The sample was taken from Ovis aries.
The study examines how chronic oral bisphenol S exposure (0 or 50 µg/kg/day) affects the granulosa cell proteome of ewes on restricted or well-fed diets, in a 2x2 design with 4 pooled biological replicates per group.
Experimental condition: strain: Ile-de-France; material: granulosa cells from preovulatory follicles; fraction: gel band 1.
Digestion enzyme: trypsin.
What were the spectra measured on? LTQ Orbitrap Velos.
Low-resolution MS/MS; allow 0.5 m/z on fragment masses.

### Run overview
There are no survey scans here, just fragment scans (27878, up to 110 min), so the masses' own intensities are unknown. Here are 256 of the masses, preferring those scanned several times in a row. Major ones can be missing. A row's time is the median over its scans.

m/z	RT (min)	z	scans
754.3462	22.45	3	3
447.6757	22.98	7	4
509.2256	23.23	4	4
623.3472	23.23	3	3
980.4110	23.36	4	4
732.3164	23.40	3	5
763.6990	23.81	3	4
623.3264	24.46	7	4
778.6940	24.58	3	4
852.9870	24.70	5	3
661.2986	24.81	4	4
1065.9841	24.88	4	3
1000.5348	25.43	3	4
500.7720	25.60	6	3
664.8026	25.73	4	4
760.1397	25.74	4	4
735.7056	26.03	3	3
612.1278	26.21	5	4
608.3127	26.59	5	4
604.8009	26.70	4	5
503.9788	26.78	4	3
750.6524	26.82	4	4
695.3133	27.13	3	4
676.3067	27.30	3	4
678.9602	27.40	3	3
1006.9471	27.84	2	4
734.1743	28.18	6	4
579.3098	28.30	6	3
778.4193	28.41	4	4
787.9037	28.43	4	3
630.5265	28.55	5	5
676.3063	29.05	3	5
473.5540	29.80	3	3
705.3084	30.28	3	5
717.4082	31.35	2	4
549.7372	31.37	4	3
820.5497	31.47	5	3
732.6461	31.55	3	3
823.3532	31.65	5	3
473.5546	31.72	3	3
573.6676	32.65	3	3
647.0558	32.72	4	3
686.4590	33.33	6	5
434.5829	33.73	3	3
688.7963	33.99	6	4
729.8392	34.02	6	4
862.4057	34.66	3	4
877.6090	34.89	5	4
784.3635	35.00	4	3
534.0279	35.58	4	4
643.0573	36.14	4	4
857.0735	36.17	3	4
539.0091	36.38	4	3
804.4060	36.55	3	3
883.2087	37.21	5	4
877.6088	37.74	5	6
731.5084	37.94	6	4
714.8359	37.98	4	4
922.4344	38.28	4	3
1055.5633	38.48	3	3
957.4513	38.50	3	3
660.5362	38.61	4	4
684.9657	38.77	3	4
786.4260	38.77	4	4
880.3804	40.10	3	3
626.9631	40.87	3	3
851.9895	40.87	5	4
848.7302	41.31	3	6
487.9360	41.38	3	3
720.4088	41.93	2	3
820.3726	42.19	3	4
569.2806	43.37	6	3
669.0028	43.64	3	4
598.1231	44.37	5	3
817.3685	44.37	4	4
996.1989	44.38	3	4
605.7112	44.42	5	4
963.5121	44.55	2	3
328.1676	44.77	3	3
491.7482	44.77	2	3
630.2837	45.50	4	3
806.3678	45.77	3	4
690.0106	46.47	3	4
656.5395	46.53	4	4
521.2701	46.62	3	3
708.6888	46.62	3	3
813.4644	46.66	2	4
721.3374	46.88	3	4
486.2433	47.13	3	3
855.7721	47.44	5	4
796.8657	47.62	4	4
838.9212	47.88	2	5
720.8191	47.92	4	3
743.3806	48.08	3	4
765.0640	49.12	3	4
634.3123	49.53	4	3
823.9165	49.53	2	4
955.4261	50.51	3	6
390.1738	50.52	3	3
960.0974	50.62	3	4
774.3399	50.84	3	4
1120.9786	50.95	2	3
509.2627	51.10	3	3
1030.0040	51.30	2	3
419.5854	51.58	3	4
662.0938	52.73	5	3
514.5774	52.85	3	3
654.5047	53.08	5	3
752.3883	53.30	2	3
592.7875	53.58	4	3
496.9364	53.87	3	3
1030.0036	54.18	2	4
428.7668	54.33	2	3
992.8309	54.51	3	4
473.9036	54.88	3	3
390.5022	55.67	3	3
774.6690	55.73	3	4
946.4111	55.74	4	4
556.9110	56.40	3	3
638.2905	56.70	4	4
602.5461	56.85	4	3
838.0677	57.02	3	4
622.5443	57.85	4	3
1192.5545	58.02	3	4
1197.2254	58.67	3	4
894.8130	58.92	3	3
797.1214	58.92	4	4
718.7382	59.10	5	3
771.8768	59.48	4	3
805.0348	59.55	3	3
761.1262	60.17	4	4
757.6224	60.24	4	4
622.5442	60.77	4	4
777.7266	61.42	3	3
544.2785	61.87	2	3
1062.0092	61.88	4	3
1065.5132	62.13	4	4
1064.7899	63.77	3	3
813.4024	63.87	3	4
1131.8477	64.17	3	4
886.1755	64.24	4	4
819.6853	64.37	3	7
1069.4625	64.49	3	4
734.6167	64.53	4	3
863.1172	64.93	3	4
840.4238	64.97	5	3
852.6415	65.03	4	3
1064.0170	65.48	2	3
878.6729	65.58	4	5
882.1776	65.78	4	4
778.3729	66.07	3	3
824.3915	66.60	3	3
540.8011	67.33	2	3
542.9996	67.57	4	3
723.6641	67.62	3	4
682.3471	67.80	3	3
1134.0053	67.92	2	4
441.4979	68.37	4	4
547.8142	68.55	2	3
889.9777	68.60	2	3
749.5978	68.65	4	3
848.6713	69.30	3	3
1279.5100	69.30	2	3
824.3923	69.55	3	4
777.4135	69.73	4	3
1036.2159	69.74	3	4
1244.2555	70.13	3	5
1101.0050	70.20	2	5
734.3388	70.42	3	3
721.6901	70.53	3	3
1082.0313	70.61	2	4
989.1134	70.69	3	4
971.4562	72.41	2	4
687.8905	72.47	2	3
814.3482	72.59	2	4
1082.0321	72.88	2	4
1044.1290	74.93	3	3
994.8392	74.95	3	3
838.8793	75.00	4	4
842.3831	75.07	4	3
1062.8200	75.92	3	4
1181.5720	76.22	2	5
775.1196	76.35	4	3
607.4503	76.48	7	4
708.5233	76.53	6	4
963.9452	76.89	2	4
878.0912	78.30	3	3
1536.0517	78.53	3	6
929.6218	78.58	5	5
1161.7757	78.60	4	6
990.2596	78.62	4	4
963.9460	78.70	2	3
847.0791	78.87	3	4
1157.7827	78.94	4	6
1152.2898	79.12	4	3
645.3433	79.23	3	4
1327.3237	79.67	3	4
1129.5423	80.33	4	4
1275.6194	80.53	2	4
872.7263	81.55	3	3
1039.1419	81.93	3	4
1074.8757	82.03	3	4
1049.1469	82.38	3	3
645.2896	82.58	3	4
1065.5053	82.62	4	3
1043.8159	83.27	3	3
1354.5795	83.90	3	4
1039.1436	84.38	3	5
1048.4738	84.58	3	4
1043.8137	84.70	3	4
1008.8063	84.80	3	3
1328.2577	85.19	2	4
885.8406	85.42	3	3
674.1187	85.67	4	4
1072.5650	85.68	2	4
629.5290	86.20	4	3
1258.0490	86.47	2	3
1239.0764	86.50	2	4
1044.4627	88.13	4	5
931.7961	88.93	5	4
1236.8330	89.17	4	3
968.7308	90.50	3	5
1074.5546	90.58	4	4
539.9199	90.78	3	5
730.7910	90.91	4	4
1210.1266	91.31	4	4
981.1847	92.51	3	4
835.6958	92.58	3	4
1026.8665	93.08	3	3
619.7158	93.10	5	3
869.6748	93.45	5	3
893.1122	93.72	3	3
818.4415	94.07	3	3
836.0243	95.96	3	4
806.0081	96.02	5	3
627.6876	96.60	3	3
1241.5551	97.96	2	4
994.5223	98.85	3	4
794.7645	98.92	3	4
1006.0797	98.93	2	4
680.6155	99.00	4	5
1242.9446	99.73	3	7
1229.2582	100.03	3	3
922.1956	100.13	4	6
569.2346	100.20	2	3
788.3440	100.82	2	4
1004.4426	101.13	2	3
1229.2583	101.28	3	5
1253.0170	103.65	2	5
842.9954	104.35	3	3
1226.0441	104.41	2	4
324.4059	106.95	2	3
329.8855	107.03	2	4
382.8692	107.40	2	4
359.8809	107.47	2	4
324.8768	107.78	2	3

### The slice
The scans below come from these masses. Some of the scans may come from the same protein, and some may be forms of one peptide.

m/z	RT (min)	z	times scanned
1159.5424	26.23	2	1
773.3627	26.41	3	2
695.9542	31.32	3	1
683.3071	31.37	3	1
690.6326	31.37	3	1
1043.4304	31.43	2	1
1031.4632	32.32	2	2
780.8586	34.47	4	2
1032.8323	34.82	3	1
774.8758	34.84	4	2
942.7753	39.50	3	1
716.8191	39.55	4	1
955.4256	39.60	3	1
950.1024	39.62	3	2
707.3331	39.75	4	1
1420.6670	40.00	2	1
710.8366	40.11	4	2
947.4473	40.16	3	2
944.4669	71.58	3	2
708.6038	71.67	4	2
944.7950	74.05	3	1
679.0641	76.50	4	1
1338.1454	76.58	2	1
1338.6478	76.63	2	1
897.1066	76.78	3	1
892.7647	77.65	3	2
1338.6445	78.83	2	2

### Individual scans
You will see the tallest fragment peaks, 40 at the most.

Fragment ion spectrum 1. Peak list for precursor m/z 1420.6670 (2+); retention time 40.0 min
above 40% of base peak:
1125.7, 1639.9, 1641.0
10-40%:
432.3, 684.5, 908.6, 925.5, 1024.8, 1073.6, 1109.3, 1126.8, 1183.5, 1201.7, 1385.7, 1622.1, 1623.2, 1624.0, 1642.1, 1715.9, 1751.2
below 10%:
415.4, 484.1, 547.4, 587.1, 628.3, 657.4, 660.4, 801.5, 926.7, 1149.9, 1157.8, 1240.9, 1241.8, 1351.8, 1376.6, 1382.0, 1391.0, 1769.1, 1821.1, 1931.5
Fragment annotation: y4 (432.3); y5 (547.4); y6 (684.5); y8 (925.5); y9 (1024.8); y10 (1125.7); y11 (1240.9); y14 (1639.9); y15 (1769.1); y19^2 (1157.8); b10 (1201.7); b14 (1715.9); y4-NH3 (415.4); y8-NH3 (908.6); y12-NH3 (1351.8); b10-H2O (1183.5); a6 (628.3); y8 13C (926.7); y10 13C (1126.8); y14 13C (1641.0)
What it could be:
* VGQLEEQC[+57.0215]QEPC[+71.0371]QDTVKIHDVTGR | 40%
Protein: Fibrinogen gamma chain (FGG, A0AC11BYL8), if the peptide is right

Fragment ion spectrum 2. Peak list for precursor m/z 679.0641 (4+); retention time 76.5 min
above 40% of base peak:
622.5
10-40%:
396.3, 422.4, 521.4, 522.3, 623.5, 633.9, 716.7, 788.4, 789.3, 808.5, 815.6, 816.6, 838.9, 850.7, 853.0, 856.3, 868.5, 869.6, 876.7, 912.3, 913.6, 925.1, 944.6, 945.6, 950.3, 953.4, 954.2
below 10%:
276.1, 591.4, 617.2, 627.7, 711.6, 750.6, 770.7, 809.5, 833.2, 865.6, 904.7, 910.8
Fragment annotation: y3 (422.4); y4 (521.4); y5 (622.5); y6 (808.5); y7 (865.6); y14^2 (788.4); b7 (815.6); b16^2 (925.1); b17^2 (953.4); b17-H2O^2 (944.6); y4 13C (522.3); y5 13C (623.5); y6 13C (809.5)
What it could be:
* AKQQFLVYC[+57.0215]EIDGSGNGWTVFQK plus a calcium ion in place of two protons (+37.947 Da), site not determined | 40%
Protein: Fibrinogen gamma chain (FGG, A0AC11BYL8), if the peptide is right

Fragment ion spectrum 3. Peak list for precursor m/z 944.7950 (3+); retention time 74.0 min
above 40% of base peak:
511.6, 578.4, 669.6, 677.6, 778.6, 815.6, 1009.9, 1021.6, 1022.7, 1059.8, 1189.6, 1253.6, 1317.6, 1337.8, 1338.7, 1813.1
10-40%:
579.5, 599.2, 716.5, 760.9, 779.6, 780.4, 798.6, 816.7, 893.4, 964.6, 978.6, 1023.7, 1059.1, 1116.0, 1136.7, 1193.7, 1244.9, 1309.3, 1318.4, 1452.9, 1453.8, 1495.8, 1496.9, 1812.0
Fragment annotation: y4 (578.4); y5 (677.6); y6 (778.6); y7 (964.6); y8 (1021.6); y8^2 (511.6); y9 (1136.7); y10 (1193.7); y12 (1337.8); y12^2 (669.6); y13 (1452.9); y17^2 (1009.9); y18^2 (1059.1); y19^2 (1116.0); y21^2 (1253.6); y22^2 (1317.6); b6 (716.5); b7 (815.6); b8 (978.6); b12 (1495.8); b16 (1812.0); b7-NH3 (798.6); y4 13C (579.5); y6 13C (779.6); b7 13C (816.7); y8 13C (1022.7); y12 13C (1338.7); y13 13C (1453.8); b12 13C (1496.9)
What it could be:
* AKQQFLVYC[+57.0215]EIDGSGN[+0.9840]GWTVFQKR | 95%
Protein: Fibrinogen gamma chain (FGG, A0AC11BYL8)

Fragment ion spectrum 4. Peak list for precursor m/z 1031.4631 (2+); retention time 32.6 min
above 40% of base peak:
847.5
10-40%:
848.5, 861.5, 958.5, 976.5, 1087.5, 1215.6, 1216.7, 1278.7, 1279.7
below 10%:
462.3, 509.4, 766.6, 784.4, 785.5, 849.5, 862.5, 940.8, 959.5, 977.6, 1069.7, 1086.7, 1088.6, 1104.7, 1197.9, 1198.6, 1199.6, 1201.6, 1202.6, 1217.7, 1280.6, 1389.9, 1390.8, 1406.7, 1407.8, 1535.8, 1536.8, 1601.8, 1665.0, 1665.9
Fragment annotation: y4 (462.3); y7 (847.5); y8 (976.5); y9 (1104.7); y10 (1278.7); y11 (1406.7); y12 (1535.8); y13 (1665.0); b7 (784.4); b8 (958.5); b10 (1215.6); y9-NH3 (1087.5); b5-H2O (509.4); b7-H2O (766.6); b9-NH3 (1069.7); b10-NH3 (1198.6); b7 13C (785.5); y7 13C (848.5); y8 13C (977.6); y9-NH3 13C (1088.6); b10-NH3 13C (1199.6); b10 13C (1216.7); y10 13C (1279.7); y11 13C (1407.8); y12 13C (1536.8); y13 13C (1665.9)
What it could be:
* VGQLEEQC[+71.0371]QEPC[+57.0215]QDTVK | 90%
Protein: Fibrinogen gamma chain (FGG, A0AC11BYL8)

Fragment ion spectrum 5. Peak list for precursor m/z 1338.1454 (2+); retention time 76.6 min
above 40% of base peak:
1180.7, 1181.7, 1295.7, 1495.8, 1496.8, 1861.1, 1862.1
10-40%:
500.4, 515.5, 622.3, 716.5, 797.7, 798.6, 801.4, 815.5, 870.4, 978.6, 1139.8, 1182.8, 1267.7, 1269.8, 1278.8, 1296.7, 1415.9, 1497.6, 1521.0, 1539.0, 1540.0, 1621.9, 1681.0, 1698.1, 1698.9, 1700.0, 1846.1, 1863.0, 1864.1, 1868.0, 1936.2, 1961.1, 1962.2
Against scan 3, the neutral mass is about 157.09 Da lighter. The peaks in common include scan 3's b6, b7, b8 and b12. Moved by the same mass: scan 3's y12 to 1180.7 (y11 here), y13 to 1295.7 (y12 here).
Fragment annotation: y5 (622.3); y11 (1180.7); y12 (1295.7); y15 (1698.1); y16 (1861.1); b6 (716.5); b7 (815.5); b8 (978.6); b10 (1267.7); b12 (1495.8); b17 (1868.0); y12-NH3 (1278.8); y15-NH3 (1681.0); b7-H2O (797.7); b14-H2O (1621.9); y11 13C (1181.7); y12 13C (1296.7); b12 13C (1496.8); y15 13C (1698.9); y16 13C (1862.1)
What it could be:
* AKQQFLVYC[+57.0215]EIDGSGNGWTVFQK | 90%
Protein: Fibrinogen gamma chain (FGG, A0AC11BYL8)

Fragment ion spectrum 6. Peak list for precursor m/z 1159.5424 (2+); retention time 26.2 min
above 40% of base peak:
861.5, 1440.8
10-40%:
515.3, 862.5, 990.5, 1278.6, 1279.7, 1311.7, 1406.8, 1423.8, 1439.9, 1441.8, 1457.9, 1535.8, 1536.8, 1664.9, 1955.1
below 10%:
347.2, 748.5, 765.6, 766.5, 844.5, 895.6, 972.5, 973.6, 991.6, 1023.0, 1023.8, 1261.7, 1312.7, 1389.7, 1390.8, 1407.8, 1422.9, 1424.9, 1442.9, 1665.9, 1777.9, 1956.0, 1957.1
Fragment annotation: y3 (347.2); y7 (861.5); y8 (990.5); y10 (1278.6); y11 (1406.8); y12 (1535.8); y13 (1664.9); y14 (1777.9); b12 (1457.9); y7-NH3 (844.5); y8-H2O (972.5); y10-NH3 (1261.7); y11-NH3 (1389.7); b7-H2O (765.6); b7-NH3 (766.5); b8-NH3 (895.6); b9-NH3 (1023.8); b11-NH3 (1311.7); b12-H2O (1439.9); b12-NH3 (1440.8); b16-NH3 (1955.1); y7 13C (862.5); y8 13C (991.6); y10 13C (1279.7); b11-NH3 13C (1312.7); y11-NH3 13C (1390.8); y11 13C (1407.8); b12-NH3 13C (1441.8); y13 13C (1665.9); b16-NH3 13C (1956.0)
What it could be:
* QKVGQLEEQC[+57.0215]QEPC[+71.0371]QDTVK | 35%
Protein: Fibrinogen gamma chain (FGG, A0AC11BYL8), if the peptide is right

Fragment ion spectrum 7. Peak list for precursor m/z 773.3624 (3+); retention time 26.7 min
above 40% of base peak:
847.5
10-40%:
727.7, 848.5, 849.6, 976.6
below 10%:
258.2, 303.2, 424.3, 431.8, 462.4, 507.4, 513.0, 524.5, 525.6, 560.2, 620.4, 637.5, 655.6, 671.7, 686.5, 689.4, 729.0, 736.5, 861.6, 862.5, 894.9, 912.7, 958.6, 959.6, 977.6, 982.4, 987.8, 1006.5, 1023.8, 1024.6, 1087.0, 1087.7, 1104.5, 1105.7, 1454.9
Fragment annotation: y4 (462.4); y7 (847.5); y7^2 (424.3); y8 (976.6); y9 (1104.5); y16^2 (982.4); b8 (912.7); b12^2 (736.5); y8-H2O (958.6); b5-NH3 (524.5); b6-NH3 (637.5); b12-H2O^2 (727.7); y7 13C (848.5); y8 13C (977.6)
What it could be:
* QKVGQLEEQC[+71.0371]QEPC[+57.0215]QDTVK | 40%
Protein: Fibrinogen gamma chain (FGG, A0AC11BYL8), if the peptide is right

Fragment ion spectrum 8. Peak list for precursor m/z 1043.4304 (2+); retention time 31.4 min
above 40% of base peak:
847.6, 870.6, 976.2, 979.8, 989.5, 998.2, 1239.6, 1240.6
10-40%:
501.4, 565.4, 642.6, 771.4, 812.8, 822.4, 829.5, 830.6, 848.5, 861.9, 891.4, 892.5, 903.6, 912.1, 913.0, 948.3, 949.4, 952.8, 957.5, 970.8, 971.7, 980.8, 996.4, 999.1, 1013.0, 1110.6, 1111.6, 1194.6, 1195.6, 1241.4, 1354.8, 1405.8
Fragment annotation: y7 (847.6); b5 (565.4); b7 (822.4); b9 (1110.6); b10 (1239.6); y7-H2O (829.5); y7 13C (848.5); b10 13C (1240.6)
What it could be:
* VGQLEEQC[+57.0215]QEPC[+57.0215]QDTVK plus a calcium ion in place of two protons (+37.947 Da), site not determined | 40%
Protein: Fibrinogen gamma chain (FGG, A0AC11BYL8), if the peptide is right

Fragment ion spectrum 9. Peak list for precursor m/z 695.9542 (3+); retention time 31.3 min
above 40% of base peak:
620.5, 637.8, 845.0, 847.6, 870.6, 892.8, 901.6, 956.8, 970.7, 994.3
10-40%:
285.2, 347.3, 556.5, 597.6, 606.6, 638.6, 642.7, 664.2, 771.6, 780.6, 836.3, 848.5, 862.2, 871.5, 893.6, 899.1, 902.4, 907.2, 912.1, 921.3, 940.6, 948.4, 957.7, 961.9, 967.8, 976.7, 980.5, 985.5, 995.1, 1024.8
Fragment annotation: y3 (347.3); y7 (847.6); y8 (976.7); y12^2 (780.6); y13^2 (845.0); y14^2 (901.6); y16^2 (994.3); b3 (285.2); b10^2 (620.5); b14^2 (870.6); b15^2 (921.3); b16^2 (970.7); y12-H2O^2 (771.6); b15-H2O^2 (912.1); y7 13C (848.5)
What it could be:
* VGQLEEQC[+57.0215]QEPC[+57.0215]QDTVK, carrying a calcium ion in place of two protons (+37.947 Da) at an undetermined site | 40%
Protein: Fibrinogen gamma chain (FGG, A0AC11BYL8), if the peptide is right

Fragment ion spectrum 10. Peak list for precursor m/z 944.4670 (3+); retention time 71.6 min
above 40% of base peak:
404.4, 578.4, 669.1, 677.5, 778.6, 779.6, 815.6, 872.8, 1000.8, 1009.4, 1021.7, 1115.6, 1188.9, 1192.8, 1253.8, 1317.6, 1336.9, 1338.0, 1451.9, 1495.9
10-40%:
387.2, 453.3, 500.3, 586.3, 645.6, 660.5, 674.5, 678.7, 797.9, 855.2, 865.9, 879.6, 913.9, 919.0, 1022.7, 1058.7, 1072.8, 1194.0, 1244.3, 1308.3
Relative to scan 3, the neutral mass is about 0.98 Da lighter. Recurring here: scan 3's b12, y4, y5, y6, y8, y12^2, y17^2 and y18^2.
Fragment annotation: y4 (578.4); y5 (677.5); y6 (778.6); y8 (1021.7); y10 (1192.8); y12^2 (669.1); y13 (1451.9); y17^2 (1009.4); y18^2 (1058.7); y20^2 (1188.9); b7 (815.6); b12 (1495.9); y5 13C (678.7); y8 13C (1022.7)
What it could be:
* AKQQFLVYC[+57.0215]EIDGSGNGWTVFQKR | 90%
Protein: Fibrinogen gamma chain (FGG, A0AC11BYL8)

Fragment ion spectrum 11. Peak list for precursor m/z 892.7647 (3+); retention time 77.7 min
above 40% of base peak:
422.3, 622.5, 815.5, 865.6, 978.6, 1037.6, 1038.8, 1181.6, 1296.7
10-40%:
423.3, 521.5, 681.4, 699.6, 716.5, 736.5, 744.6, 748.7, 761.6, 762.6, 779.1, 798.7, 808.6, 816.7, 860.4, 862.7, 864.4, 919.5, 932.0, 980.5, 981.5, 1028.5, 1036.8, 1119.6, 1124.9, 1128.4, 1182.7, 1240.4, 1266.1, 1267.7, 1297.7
Compared with scan 5, this peptide measures about 1.00 Da heavier. Recurring here: scan 5's b6, b7, b8, b10 and y5.
Fragment annotation: y3 (422.3); y4 (521.5); y5 (622.5); y6 (808.6); y7 (865.6); y8 (980.5); y9 (1037.6); y11 (1181.6); y12 (1296.7); b6 (716.5); b7 (815.5); b8 (978.6); b10 (1267.7); b12^2 (748.7); b20^2 (1128.4); b22^2 (1266.1); b6-NH3 (699.6); y3 13C (423.3); b7 13C (816.7); y8 13C (981.5); y9 13C (1038.8); y11 13C (1182.7); y12 13C (1297.7)
What it could be:
* AKQQFLVYC[+57.0215]EIDGSGN[+0.9840]GWTVFQK | 98%
Protein: Fibrinogen gamma chain (FGG, A0AC11BYL8)

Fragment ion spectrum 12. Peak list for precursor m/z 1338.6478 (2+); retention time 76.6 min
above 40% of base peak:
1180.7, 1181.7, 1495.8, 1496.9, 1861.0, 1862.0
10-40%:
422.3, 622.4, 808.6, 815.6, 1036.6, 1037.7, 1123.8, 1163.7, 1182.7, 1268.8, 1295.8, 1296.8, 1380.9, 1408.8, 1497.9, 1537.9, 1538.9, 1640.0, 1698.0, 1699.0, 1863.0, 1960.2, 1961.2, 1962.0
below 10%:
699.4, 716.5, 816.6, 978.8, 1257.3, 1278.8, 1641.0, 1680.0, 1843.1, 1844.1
Fragment annotation: y3 (422.3); y5 (622.4); y6 (808.6); y9 (1036.6); y10 (1123.8); y11 (1180.7); y12 (1295.8); y13 (1408.8); y14 (1537.9); y15 (1698.0); y16 (1861.0); y17 (1960.2); b6 (716.5); b7 (815.6); b8 (978.8); b11 (1380.9); b12 (1495.8); b14 (1640.0); y11-NH3 (1163.7); y12-NH3 (1278.8); y16-H2O (1843.1); b6-NH3 (699.4); b15-NH3 or y15-H2O (1680.0); b7 13C (816.6); y9 13C (1037.7); y11 13C (1181.7); b12 13C (1496.9); b14 13C (1641.0); y15 13C (1699.0); y16-H2O 13C (1844.1); y16 13C (1862.0); y17 13C (1961.2)
What it could be:
* AKQQFLVYC[+57.0215]EIDGSGNGWTVFQK at M+1 | 99%
Protein: Fibrinogen gamma chain (FGG, A0AC11BYL8)

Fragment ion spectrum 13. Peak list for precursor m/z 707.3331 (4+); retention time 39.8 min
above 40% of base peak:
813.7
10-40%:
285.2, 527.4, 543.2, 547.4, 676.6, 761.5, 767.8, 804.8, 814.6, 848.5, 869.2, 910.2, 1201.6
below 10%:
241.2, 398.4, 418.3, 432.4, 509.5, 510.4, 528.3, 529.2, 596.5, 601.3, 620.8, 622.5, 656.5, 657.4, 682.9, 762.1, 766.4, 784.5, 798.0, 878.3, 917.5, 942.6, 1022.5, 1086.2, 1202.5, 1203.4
Fragment annotation: y4 (432.4); y5 (547.4); y14^2 (813.7); y15^2 (878.3); y18^2 (1086.2); y19^3 (767.8); y21^3 (848.5); y23^3 (910.2); b3 (285.2); b4 (398.4); b5 (527.4); b6 (656.5); b7 (784.5); b10 (1201.6); y15-H2O^2 (869.2); b7-H2O (766.4); b10 13C (1202.5)
What it could be:
* VGQLEEQC[+57.0215]QEPC[+57.0215]QDTVKIHDVTGR | 99%
Protein: Fibrinogen gamma chain (FGG, A0AC11BYL8)

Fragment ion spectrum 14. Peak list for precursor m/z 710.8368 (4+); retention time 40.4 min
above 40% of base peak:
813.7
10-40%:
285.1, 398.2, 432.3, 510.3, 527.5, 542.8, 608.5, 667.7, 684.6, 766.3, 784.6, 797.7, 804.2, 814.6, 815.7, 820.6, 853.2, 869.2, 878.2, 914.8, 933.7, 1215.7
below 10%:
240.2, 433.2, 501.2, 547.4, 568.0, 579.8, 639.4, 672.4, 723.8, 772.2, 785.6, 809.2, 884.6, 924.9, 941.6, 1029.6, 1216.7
Compared with scan 13, this peptide measures about 14.01 Da heavier. Recurring here: that scan's b3, b4, b5, b7, y4, y5, y14^2 and y15^2. Moved by the same mass, divided by the ion's charge: scan 13's b10 to 1215.7, y19^3 to 772.2, y21^3 to 853.2, y23^3 to 914.8.
Fragment annotation: y4 (432.3); y5 (547.4); y6 (684.6); y7 (797.7); y14^2 (813.7); y14^3 (542.8); y15^2 (878.2); y19^3 (772.2); y21^3 (853.2); y23^3 (914.8); b3 (285.1); b4 (398.2); b5 (527.5); b7 (784.6); b10 (1215.7); b10^2 (608.5); y15-H2O^2 (869.2); b6-NH3 (639.4); b8-NH3 (941.6); b7 13C (785.6); b10 13C (1216.7)
What it could be:
* VGQLEEQC[+71.0371]QEPC[+57.0215]QDTVKIHDVTGR | 85%
Protein: Fibrinogen gamma chain (FGG, A0AC11BYL8)

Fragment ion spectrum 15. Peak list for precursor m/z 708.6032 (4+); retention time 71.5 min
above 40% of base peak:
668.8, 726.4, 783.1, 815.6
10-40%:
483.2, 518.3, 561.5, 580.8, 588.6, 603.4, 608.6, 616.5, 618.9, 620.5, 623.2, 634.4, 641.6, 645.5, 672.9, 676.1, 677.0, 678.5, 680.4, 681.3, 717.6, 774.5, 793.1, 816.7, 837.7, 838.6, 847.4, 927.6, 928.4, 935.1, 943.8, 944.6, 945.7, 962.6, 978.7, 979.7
Fragment annotation: y12^2 (668.8); y13^2 (726.4); y14^2 (783.1); y15^2 (847.4); y16^2 (927.6); b5 (603.4); b7 (815.6); b8 (978.7); b10^2 (634.4); b7 13C (816.7)
What it could be:
* AKQQFLVYC[+57.0215]EIDGSGNGWTVFQKR | 90%
Protein: Fibrinogen gamma chain (FGG, A0AC11BYL8)

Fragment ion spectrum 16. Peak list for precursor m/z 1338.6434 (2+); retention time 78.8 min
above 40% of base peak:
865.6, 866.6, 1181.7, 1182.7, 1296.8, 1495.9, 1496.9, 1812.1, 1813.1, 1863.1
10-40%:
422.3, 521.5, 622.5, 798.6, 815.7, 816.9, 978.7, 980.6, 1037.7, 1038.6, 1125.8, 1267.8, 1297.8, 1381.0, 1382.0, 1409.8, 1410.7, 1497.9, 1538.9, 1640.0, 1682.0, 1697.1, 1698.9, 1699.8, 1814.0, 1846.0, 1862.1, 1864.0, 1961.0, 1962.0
Same neutral mass as scan 11, at another charge. Shared peaks include that scan's y3, y4, y5, y7, y8, y9, y11 and y12.
Fragment annotation: y3 (422.3); y4 (521.5); y5 (622.5); y7 (865.6); y8 (980.6); y9 (1037.7); y11 (1181.7); y12 (1296.8); y13 (1409.8); y14 (1538.9); y15 (1698.9); y16 (1862.1); y17 (1961.0); b7 (815.7); b8 (978.7); b10 (1267.8); b11 (1381.0); b12 (1495.9); b14 (1640.0); b15 (1697.1); b16 (1812.1); y15-NH3 (1682.0); b7-NH3 (798.6); y7 13C (866.6); y9 13C (1038.6); y11 13C (1182.7); y12 13C (1297.8); y13 13C (1410.7); b12 13C (1496.9); y15 13C (1699.8); b16 13C (1813.1); y16 13C (1863.1); y17 13C (1962.0)
What it could be:
* AKQQFLVYC[+57.0215]EIDGSGN[+0.9840]GWTVFQK | 98%
Protein: Fibrinogen gamma chain (FGG, A0AC11BYL8)

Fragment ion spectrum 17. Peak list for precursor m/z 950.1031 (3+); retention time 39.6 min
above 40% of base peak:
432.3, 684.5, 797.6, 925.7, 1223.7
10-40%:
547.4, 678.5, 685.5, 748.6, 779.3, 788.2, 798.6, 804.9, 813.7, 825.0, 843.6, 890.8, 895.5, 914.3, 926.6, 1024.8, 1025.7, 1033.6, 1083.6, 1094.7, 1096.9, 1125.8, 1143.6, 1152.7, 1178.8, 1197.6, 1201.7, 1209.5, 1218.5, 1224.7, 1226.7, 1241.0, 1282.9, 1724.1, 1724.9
Fragment annotation: y4 (432.3); y5 (547.4); y6 (684.5); y7 (797.6); y8 (925.7); y9 (1024.8); y10 (1125.8); y11 (1241.0); y14^2 (813.7); y21^2 (1282.9); b10 (1223.7); b13^2 (804.9); y19-H2O^2 (1152.7); y6 13C (685.5); y7 13C (798.6); y8 13C (926.6); b10 13C (1224.7)
What it could be:
* VGQLEEQC[+57.0215]QEPC[+57.0215]QDTVKIHDVTGR + a sodium ion in place of a proton (+21.982 Da) (site open) | 40%
Protein: Fibrinogen gamma chain (FGG, A0AC11BYL8), if the peptide is right

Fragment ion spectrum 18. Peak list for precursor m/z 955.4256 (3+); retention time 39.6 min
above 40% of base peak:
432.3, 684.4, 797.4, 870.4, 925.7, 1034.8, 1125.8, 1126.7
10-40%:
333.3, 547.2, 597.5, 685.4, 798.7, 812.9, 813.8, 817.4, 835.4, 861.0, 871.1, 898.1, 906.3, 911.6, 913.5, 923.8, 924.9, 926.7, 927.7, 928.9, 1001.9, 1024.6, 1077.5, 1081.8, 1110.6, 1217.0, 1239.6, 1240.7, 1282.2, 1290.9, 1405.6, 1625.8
Compared with scan 13, the neutral mass is about 37.95 Da heavier. Shared peaks include scan 13's y4. Shifted by that mass, divided by the ion's charge: that scan's b10 to 1239.6, y21^3 to 861.0.
Fragment annotation: y3 (333.3); y4 (432.3); y6 (684.4); y7 (797.4); y8 (925.7); y9 (1024.6); y10 (1125.8); y11 (1240.7); y14 (1625.8); y21^2 (1290.9); y21^3 (861.0); b9 (1110.6); b10 (1239.6); b13^2 (812.9); b14^2 (870.4); b17^2 (1034.8); b20^2 (1217.0); y5 or b5-H2O (547.2); y6 13C (685.4); y8 13C (926.7); y10 13C (1126.7)
What it could be:
* VGQLEEQC[+57.0215]QEPC[+57.0215]QDTVKIHDVTGR with a calcium ion in place of two protons (+37.947 Da); the site is not settled | 90%
Protein: Fibrinogen gamma chain (FGG, A0AC11BYL8)

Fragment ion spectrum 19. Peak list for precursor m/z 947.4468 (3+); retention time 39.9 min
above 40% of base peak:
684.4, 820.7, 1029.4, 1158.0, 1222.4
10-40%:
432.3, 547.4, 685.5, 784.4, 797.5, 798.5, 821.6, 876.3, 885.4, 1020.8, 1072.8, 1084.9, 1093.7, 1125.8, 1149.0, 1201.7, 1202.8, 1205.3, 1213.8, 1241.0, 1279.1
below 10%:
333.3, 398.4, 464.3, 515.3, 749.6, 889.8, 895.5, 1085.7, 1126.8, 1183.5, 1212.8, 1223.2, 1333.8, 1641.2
Same neutral mass as scan 14, in a different charge state and at about the same time. A modification may sit on another residue here, which would move the fragments between the two sites. Recurring here: scan 14's b4, b7, y4, y5, y6 and y7.
Fragment annotation: y3 (333.3); y4 (432.3); y5 (547.4); y6 (684.4); y7 (797.5); y10 (1125.8); y13^3 (515.3); y14^2 (820.7); y15^2 (885.4); y17^2 (1029.4); y20^2 (1222.4); y21^2 (1279.1); y22^3 (895.5); b4 (398.4); b7 (784.4); b10 (1201.7); b20^2 (1205.3); b10-H2O (1183.5); b23^3 or y22-H2O^3 (889.8); y6 13C (685.5); y7 13C (798.5); y10 13C (1126.8); b10 13C (1202.8)
What it could be:
* VGQLEEQC[+57.0215]QEPC[+71.0371]QDTVKIHDVTGR | 70%
Protein: Fibrinogen gamma chain (FGG, A0AC11BYL8), if the peptide is right

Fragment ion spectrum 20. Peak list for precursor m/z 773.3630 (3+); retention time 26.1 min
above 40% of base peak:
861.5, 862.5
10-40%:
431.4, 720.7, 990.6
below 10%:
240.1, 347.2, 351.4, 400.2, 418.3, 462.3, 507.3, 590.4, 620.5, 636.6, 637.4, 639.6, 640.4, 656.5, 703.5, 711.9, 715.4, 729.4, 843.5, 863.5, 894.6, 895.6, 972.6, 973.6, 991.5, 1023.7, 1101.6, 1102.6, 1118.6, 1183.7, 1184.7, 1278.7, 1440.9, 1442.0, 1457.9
Fragment annotation: y3 (347.2); y4 (462.3); y5 (590.4); y7 (861.5); y7^2 (431.4); y8 (990.6); y9 (1118.6); y10 (1278.7); b12 (1457.9); b12^2 (729.4); y7-H2O (843.5); y8-H2O (972.6); y9-NH3 (1101.6); b2-NH3 (240.1); b6-NH3 (637.4); b8-H2O (894.6); b8-NH3 (895.6); b10-NH3 (1183.7); b12-H2O^2 or b12-NH3^2 (720.7); y7 13C (862.5); y8-H2O 13C (973.6); y8 13C (991.5); b10-NH3 13C (1184.7)
What it could be:
* QKVGQLEEQC[+57.0215]QEPC[+71.0371]QDTVK | 40%
Protein: Fibrinogen gamma chain (FGG, A0AC11BYL8), if the peptide is right

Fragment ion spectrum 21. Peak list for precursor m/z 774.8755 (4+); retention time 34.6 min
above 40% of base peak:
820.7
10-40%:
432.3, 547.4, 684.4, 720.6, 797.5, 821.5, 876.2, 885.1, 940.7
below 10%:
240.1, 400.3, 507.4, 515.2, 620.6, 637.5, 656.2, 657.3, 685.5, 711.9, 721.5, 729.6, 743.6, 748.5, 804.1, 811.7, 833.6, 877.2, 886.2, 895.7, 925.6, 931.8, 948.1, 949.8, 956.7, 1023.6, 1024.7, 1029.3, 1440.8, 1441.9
Fragment annotation: y4 (432.3); y5 (547.4); y6 (684.4); y7 (797.5); y8 (925.6); y13^3 (515.2); y14^2 (820.7); y15^2 (885.1); y17^2 (1029.3); b12^2 (729.6); y14-H2O^2 (811.7); y15-H2O^2 (876.2); b2-NH3 (240.1); b6-NH3 (637.5); b9-NH3 (1023.6); b12-NH3 (1440.8); b12-H2O^2 (720.6); y6 13C (685.5); b12-NH3 13C (1441.9)
What it could be:
* QKVGQLEEQC[+57.0215]QEPC[+71.0371]QDTVKIHDVTGR | 35%
Protein: Fibrinogen gamma chain (FGG, A0AC11BYL8), if the peptide is right

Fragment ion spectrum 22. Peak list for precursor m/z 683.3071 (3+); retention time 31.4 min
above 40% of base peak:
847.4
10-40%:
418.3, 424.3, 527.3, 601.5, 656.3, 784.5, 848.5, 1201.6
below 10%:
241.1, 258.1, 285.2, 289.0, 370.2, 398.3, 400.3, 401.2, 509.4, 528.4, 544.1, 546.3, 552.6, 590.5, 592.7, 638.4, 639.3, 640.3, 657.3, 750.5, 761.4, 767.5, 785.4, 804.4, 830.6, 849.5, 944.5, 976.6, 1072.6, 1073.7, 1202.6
Relative to scan 4, this peptide measures about 14.01 Da lighter. Recurring here: scan 4's b7, y7 and y8. Shifted by that mass: scan 4's b8 to 944.5, b10 to 1201.6.
Fragment annotation: y5 (590.5); y6 (750.5); y7 (847.4); y7^2 (424.3); y8 (976.6); y12^2 (761.4); b3 (285.2); b4 (398.3); b5 (527.3); b6 (656.3); b7 (784.5); b8 (944.5); b9 (1072.6); b10 (1201.6); b10^2 (601.5); b5-H2O (509.4); b6-H2O (638.4); b7-NH3 (767.5); b5 13C (528.4); b6 13C (657.3); b7 13C (785.4); y7 13C (848.5); b10 13C (1202.6)
What it could be:
* VGQLEEQC[+57.0215]QEPC[+57.0215]QDTVK | 99%
Protein: Fibrinogen gamma chain (FGG, A0AC11BYL8)

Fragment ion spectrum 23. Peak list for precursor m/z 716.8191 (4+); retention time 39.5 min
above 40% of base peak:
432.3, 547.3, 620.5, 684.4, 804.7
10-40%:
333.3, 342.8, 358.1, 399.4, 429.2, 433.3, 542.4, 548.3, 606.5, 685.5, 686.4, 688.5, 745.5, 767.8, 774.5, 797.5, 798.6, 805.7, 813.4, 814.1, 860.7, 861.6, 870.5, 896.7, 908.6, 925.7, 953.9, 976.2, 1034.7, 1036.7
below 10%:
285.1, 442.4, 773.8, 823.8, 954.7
Fragment annotation: y3 (333.3); y4 (432.3); y5 (547.3); y6 (684.4); y6^2 (342.8); y7 (797.5); y7^2 (399.4); y8 (925.7); b10^2 (620.5); b14^2 (870.5); b17^2 (1034.7); y4 13C (433.3); y5 13C (548.3); y6 13C (685.5); y7 13C (798.6)
What it could be:
* VGQLEEQC[+57.0215]QEPC[+57.0215]QDTVKIHDVTGR, carrying a calcium ion in place of two protons (+37.947 Da) at an undetermined site | 40%
Protein: Fibrinogen gamma chain (FGG, A0AC11BYL8), if the peptide is right

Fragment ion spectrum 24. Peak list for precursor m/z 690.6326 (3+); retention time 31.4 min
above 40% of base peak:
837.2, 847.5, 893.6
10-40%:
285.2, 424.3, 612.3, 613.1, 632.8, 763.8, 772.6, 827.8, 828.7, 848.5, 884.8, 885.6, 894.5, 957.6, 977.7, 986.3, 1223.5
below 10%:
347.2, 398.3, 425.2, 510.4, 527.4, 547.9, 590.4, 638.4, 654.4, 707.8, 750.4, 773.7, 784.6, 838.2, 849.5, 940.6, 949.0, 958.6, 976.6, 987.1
Compared with scan 22, this peptide measures about 21.98 Da heavier. Recurring here: scan 22's b3, b4, b5, y5, y6, y7, y7^2 and y8. Shifted by that mass, divided by the ion's charge: scan 22's b10 to 1223.5, b10^2 to 612.3, y12^2 to 772.6.
Fragment annotation: y3 (347.2); y5 (590.4); y6 (750.4); y7 (847.5); y7^2 (424.3); y8 (976.6); y10^2 (632.8); y12^2 (772.6); y13^2 (837.2); y14^2 (893.6); y15^2 (957.6); y16^2 (986.3); b3 (285.2); b4 (398.3); b5 (527.4); b9^2 (547.9); b10 (1223.5); b10^2 (612.3); y13-H2O^2 (827.8); b5-NH3 (510.4); y7 13C (848.5)
What it could be:
* VGQLEEQC[+57.0215]QEPC[+57.0215]QDTVK, carrying a sodium ion in place of a proton (+21.982 Da) at an undetermined site | 90%
Protein: Fibrinogen gamma chain (FGG, A0AC11BYL8)

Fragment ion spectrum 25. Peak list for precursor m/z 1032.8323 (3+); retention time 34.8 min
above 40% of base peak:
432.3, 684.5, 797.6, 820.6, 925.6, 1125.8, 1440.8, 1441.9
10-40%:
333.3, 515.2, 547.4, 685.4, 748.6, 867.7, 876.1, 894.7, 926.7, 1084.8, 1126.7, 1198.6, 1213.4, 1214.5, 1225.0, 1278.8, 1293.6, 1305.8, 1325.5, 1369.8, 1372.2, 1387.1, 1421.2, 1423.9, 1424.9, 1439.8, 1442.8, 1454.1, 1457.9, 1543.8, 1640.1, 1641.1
Fragment annotation: y3 (333.3); y4 (432.3); y5 (547.4); y6 (684.5); y7 (797.6); y8 (925.6); y10 (1125.8); y13^3 (515.2); y14 (1640.1); y14^2 (820.6); y21^2 (1278.8); b12 (1457.9); y15-H2O^2 (876.1); y20-H2O^2 (1213.4); b8-H2O (894.7); b12-H2O (1439.8); b12-NH3 (1440.8); y6 13C (685.4); y8 13C (926.7); y10 13C (1126.7); b12-NH3 13C (1441.9)
What it could be:
* QKVGQLEEQC[+57.0215]QEPC[+71.0371]QDTVKIHDVTGR | 35%
Protein: Fibrinogen gamma chain (FGG, A0AC11BYL8), if the peptide is right

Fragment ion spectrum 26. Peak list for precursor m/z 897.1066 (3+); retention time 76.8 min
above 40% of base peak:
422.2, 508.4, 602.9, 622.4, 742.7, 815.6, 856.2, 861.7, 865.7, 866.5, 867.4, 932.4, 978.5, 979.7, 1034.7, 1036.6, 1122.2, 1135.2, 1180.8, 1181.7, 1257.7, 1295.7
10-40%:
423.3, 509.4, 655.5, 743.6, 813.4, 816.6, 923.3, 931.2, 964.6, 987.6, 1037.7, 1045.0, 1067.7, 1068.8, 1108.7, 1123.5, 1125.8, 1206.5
Relative to scan 5, the neutral mass is about 14.02 Da heavier. The peaks in common include scan 5's b7, b8, y5, y11 and y12.
Fragment annotation: y3 (422.2); y5 (622.4); y7 (865.7); y8 (979.7); y9 (1036.6); y10 (1123.5); y11 (1180.8); y12 (1295.7); y17^2 (987.6); b7 (815.6); b8 (978.5); b15^2 (856.2); b18^2 (1034.7); y3 13C (423.3); b7 13C (816.6); y7 13C (866.5); y9 13C (1037.7)
What it could be:
* AKQQFLVYC[+71.0371]EIDGSGNGWTVFQK | 70%
Protein: Fibrinogen gamma chain (FGG, A0AC11BYL8), if the peptide is right

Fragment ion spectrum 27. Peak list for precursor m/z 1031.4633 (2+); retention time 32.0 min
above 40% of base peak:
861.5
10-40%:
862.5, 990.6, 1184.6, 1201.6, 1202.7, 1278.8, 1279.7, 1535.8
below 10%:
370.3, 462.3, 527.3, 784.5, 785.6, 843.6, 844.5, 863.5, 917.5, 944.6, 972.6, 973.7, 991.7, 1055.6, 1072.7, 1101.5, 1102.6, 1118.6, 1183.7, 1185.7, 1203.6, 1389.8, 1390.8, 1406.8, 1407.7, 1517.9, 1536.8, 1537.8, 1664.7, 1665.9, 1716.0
The same precursor as scan 4. A modification may sit on another residue here, which would move the fragments between the two sites. Recurring here: that scan's b7, y4, y10, y11, y12 and y13.
Fragment annotation: y4 (462.3); y7 (861.5); y8 (990.6); y9 (1118.6); y10 (1278.8); y11 (1406.8); y12 (1535.8); y13 (1664.7); b5 (527.3); b7 (784.5); b9 (1072.7); b10 (1201.6); b14 (1716.0); y7-H2O (843.6); y7-NH3 (844.5); y8-H2O (972.6); y9-NH3 (1101.5); y11-NH3 (1389.8); b9-NH3 (1055.6); b10-H2O (1183.7); b10-NH3 (1184.6); a4 (370.3); b7 13C (785.6); y7 13C (862.5); y8-H2O 13C (973.7); y8 13C (991.7); b10-NH3 13C (1185.7); b10 13C (1202.7); y10 13C (1279.7); y11-NH3 13C (1390.8); y11 13C (1407.7); y12 13C (1536.8)
What it could be:
* VGQLEEQC[+57.0215]QEPC[+71.0371]QDTVK | 70%
Protein: Fibrinogen gamma chain (FGG, A0AC11BYL8), if the peptide is right

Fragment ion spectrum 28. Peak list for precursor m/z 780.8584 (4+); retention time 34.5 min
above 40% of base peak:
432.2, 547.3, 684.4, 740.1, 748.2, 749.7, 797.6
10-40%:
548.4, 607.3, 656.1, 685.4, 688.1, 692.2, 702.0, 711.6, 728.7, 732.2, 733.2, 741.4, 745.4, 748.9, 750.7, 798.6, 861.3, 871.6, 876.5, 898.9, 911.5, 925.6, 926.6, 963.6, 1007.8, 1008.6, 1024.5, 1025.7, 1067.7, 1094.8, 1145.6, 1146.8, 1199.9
Fragment annotation: y4 (432.2); y5 (547.3); y6 (684.4); y8 (925.6); b12^2 (748.2); y5 13C (548.4); y6 13C (685.4)
What it could be:
* QKVGQLEEQC[+57.0215]QEPC[+57.0215]QDTVKIHDVTGR + a calcium ion in place of two protons (+37.947 Da) (site open) | 40%
Protein: Fibrinogen gamma chain (FGG, A0AC11BYL8), if the peptide is right

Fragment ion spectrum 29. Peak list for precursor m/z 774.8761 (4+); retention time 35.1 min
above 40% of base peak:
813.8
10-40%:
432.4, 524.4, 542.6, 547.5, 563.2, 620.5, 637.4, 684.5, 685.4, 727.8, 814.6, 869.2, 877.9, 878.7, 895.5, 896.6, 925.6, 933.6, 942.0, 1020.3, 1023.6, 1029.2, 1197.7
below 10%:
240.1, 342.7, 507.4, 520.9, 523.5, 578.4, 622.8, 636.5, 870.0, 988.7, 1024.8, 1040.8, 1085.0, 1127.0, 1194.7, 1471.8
Against scan 14, the neutral mass is about 256.16 Da heavier. The peaks in common include that scan's y4, y5, y6, y14^2 and y15^2. Shifted by that mass: that scan's b7 to 1040.8 (b9 here), b10 to 1471.8 (b12 here).
Fragment annotation: y4 (432.4); y5 (547.5); y6 (684.5); y6^2 (342.7); y8 (925.6); y14^2 (813.8); y15^2 (877.9); y17^2 (1029.2); b9 (1040.8); b9^2 (520.9); b12 (1471.8); y15-H2O^2 (869.2); y17-H2O^2 (1020.3); y18-NH3^2 (1085.0); b2-NH3 (240.1); b5-H2O (523.5); b5-NH3 (524.4); b6-H2O (636.5); b6-NH3 (637.4); b9-NH3 (1023.6); b10-NH3 (1197.7); b8-NH3 or y22^3 (895.5); y6 13C (685.4)
What it could be:
* QKVGQLEEQC[+71.0371]QEPC[+57.0215]QDTVKIHDVTGR | 90%
Protein: Fibrinogen gamma chain (FGG, A0AC11BYL8)

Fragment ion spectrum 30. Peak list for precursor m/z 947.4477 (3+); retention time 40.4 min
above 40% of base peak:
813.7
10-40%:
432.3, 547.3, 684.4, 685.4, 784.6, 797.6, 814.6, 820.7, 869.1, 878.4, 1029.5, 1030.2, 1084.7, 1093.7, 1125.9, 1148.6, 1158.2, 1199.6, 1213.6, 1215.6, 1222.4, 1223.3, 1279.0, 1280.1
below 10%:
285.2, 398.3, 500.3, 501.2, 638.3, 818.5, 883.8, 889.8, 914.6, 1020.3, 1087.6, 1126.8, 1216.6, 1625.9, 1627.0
Fragment annotation: y4 (432.3); y5 (547.3); y6 (684.4); y7 (797.6); y14 (1625.9); y14^2 (813.7); y15^2 (878.4); y20^2 (1222.4); y21^2 (1279.0); y23^3 (914.6); b3 (285.2); b4 (398.3); b7 (784.6); b10 (1215.6); y15-H2O^2 (869.1); y19-H2O^2 (1148.6); b6-H2O (638.3); y6 13C (685.4); b10 13C (1216.6); y14 13C (1627.0)
What it could be:
* VGQLEEQC[+71.0371]QEPC[+57.0215]QDTVKIHDVTGR | 40%
Protein: Fibrinogen gamma chain (FGG, A0AC11BYL8), if the peptide is right

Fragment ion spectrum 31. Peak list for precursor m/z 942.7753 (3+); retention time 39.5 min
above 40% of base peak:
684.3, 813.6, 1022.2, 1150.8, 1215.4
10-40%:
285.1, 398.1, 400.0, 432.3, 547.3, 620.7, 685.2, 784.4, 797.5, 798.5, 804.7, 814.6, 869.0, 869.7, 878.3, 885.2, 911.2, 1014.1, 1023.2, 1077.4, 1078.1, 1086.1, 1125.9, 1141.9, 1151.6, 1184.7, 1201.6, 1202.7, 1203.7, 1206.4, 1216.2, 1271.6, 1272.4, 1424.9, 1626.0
Same neutral mass as scan 13, at another charge and at about the same time. Shared peaks include that scan's b3, b7, b10, y4, y5, y14^2, y15^2 and y18^2.
Fragment annotation: y4 (432.3); y5 (547.3); y6 (684.3); y7 (797.5); y10 (1125.9); y14 (1626.0); y14^2 (813.6); y15^2 (878.3); y17^2 (1022.2); y18^2 (1086.1); y19^2 (1150.8); y20^2 (1215.4); y21^2 (1271.6); b3 (285.1); b7 (784.4); b10 (1201.6); y15-H2O^2 (869.0); y7 13C (798.5); b10 13C (1202.7)
What it could be:
* VGQLEEQC[+57.0215]QEPC[+57.0215]QDTVKIHDVTGR | 99%
Protein: Fibrinogen gamma chain (FGG, A0AC11BYL8)

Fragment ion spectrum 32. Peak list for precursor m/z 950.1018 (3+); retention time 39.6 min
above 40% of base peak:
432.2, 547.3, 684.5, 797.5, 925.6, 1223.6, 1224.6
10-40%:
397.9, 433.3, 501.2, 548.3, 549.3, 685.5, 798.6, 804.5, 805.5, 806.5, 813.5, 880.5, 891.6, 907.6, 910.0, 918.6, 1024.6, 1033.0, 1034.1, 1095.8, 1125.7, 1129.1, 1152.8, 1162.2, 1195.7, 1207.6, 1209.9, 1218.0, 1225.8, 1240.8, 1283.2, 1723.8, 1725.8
Compared with scan 31, the neutral mass is about 21.98 Da heavier. The peaks in common include scan 31's y4, y5, y6, y7, y10 and y14^2. Moved by the same mass: scan 31's b7 to 806.5, b10 to 1223.6.
Fragment annotation: y4 (432.2); y5 (547.3); y6 (684.5); y7 (797.5); y8 (925.6); y9 (1024.6); y10 (1125.7); y11 (1240.8); y14^2 (813.5); b7 (806.5); b10 (1223.6); b14 (1723.8); y8-H2O (907.6); y4 13C (433.3); y5 13C (548.3); y6 13C (685.5); y7 13C (798.6); b10 13C (1224.6)
What it could be:
* VGQLEEQC[+57.0215]QEPC[+57.0215]QDTVKIHDVTGR + a sodium ion in place of a proton (+21.982 Da) (site open) | 90%
Protein: Fibrinogen gamma chain (FGG, A0AC11BYL8)

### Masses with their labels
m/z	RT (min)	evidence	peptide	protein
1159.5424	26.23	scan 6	QKVGQLEEQC[+57.0215]QEPC[+71.0371]QDTVK (only a guess)	FGG, if the peptide is right
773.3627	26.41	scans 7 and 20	QKVGQLEEQC[+57.0215]QEPC[+71.0371]QDTVK (only a guess)	FGG, if the peptide is right
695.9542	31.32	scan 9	VGQLEEQC[+57.0215]QEPC[+57.0215]QDTVK with a calcium ion in place of two protons (+37.947 Da) (unlocalised) (only a guess)	FGG, if the peptide is right
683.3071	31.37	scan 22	VGQLEEQC[+57.0215]QEPC[+57.0215]QDTVK	FGG
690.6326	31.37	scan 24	VGQLEEQC[+57.0215]QEPC[+57.0215]QDTVK and a sodium ion in place of a proton (+21.982 Da), position not fixed by the fragments	FGG
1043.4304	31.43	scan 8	VGQLEEQC[+57.0215]QEPC[+57.0215]QDTVK with a calcium ion in place of two protons (+37.947 Da) (unlocalised) (only a guess)	FGG, if the peptide is right
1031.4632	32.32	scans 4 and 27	VGQLEEQC[+71.0371]QEPC[+57.0215]QDTVK	FGG
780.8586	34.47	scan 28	QKVGQLEEQC[+57.0215]QEPC[+57.0215]QDTVKIHDVTGR plus a calcium ion in place of two protons (+37.947 Da), site not determined (only a guess)	FGG, if the peptide is right
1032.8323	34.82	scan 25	QKVGQLEEQC[+57.0215]QEPC[+71.0371]QDTVKIHDVTGR (only a guess)	FGG, if the peptide is right
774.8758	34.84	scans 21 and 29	QKVGQLEEQC[+71.0371]QEPC[+57.0215]QDTVKIHDVTGR	FGG
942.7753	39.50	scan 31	VGQLEEQC[+57.0215]QEPC[+57.0215]QDTVKIHDVTGR	FGG
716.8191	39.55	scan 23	VGQLEEQC[+57.0215]QEPC[+57.0215]QDTVKIHDVTGR with a calcium ion in place of two protons (+37.947 Da) (unlocalised) (only a guess)	FGG, if the peptide is right
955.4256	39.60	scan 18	VGQLEEQC[+57.0215]QEPC[+57.0215]QDTVKIHDVTGR and a calcium ion in place of two protons (+37.947 Da), position not fixed by the fragments	FGG
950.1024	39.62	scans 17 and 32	VGQLEEQC[+57.0215]QEPC[+57.0215]QDTVKIHDVTGR with a sodium ion in place of a proton (+21.982 Da); the site is not settled	FGG
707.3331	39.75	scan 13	VGQLEEQC[+57.0215]QEPC[+57.0215]QDTVKIHDVTGR	FGG
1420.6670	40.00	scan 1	VGQLEEQC[+57.0215]QEPC[+71.0371]QDTVKIHDVTGR (only a guess)	FGG, if the peptide is right
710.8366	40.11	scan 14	VGQLEEQC[+71.0371]QEPC[+57.0215]QDTVKIHDVTGR	FGG
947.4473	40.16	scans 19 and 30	VGQLEEQC[+57.0215]QEPC[+71.0371]QDTVKIHDVTGR (uncertain)	FGG, if the peptide is right
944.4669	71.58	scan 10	AKQQFLVYC[+57.0215]EIDGSGNGWTVFQKR	FGG
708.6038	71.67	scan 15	AKQQFLVYC[+57.0215]EIDGSGNGWTVFQKR	FGG
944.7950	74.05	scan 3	AKQQFLVYC[+57.0215]EIDGSGN[+0.9840]GWTVFQKR	FGG
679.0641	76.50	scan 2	AKQQFLVYC[+57.0215]EIDGSGNGWTVFQK, carrying a calcium ion in place of two protons (+37.947 Da) at an undetermined site (only a guess)	FGG, if the peptide is right
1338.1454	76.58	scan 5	AKQQFLVYC[+57.0215]EIDGSGNGWTVFQK	FGG
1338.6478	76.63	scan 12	AKQQFLVYC[+57.0215]EIDGSGNGWTVFQK at M+1	FGG
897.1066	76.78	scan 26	AKQQFLVYC[+71.0371]EIDGSGNGWTVFQK (uncertain)	FGG, if the peptide is right
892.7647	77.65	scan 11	AKQQFLVYC[+57.0215]EIDGSGN[+0.9840]GWTVFQK	FGG
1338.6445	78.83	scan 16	AKQQFLVYC[+57.0215]EIDGSGN[+0.9840]GWTVFQK	FGG

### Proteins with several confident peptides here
- Scans 3, 4, 5, 10, 11, 12, 13, 14, 15, 16, 18, 22, 24, 29, 31 and 32: 5 peptides of Fibrinogen gamma chain (FGG, A0AC11BYL8). These scans cover residues 150-175 and 198-221 of its 434 residues. Scans 1, 2, 6, 7, 8, 9, 17, 19, 20, 21, 23, 25, 26, 27, 28 and 30 may belong here too.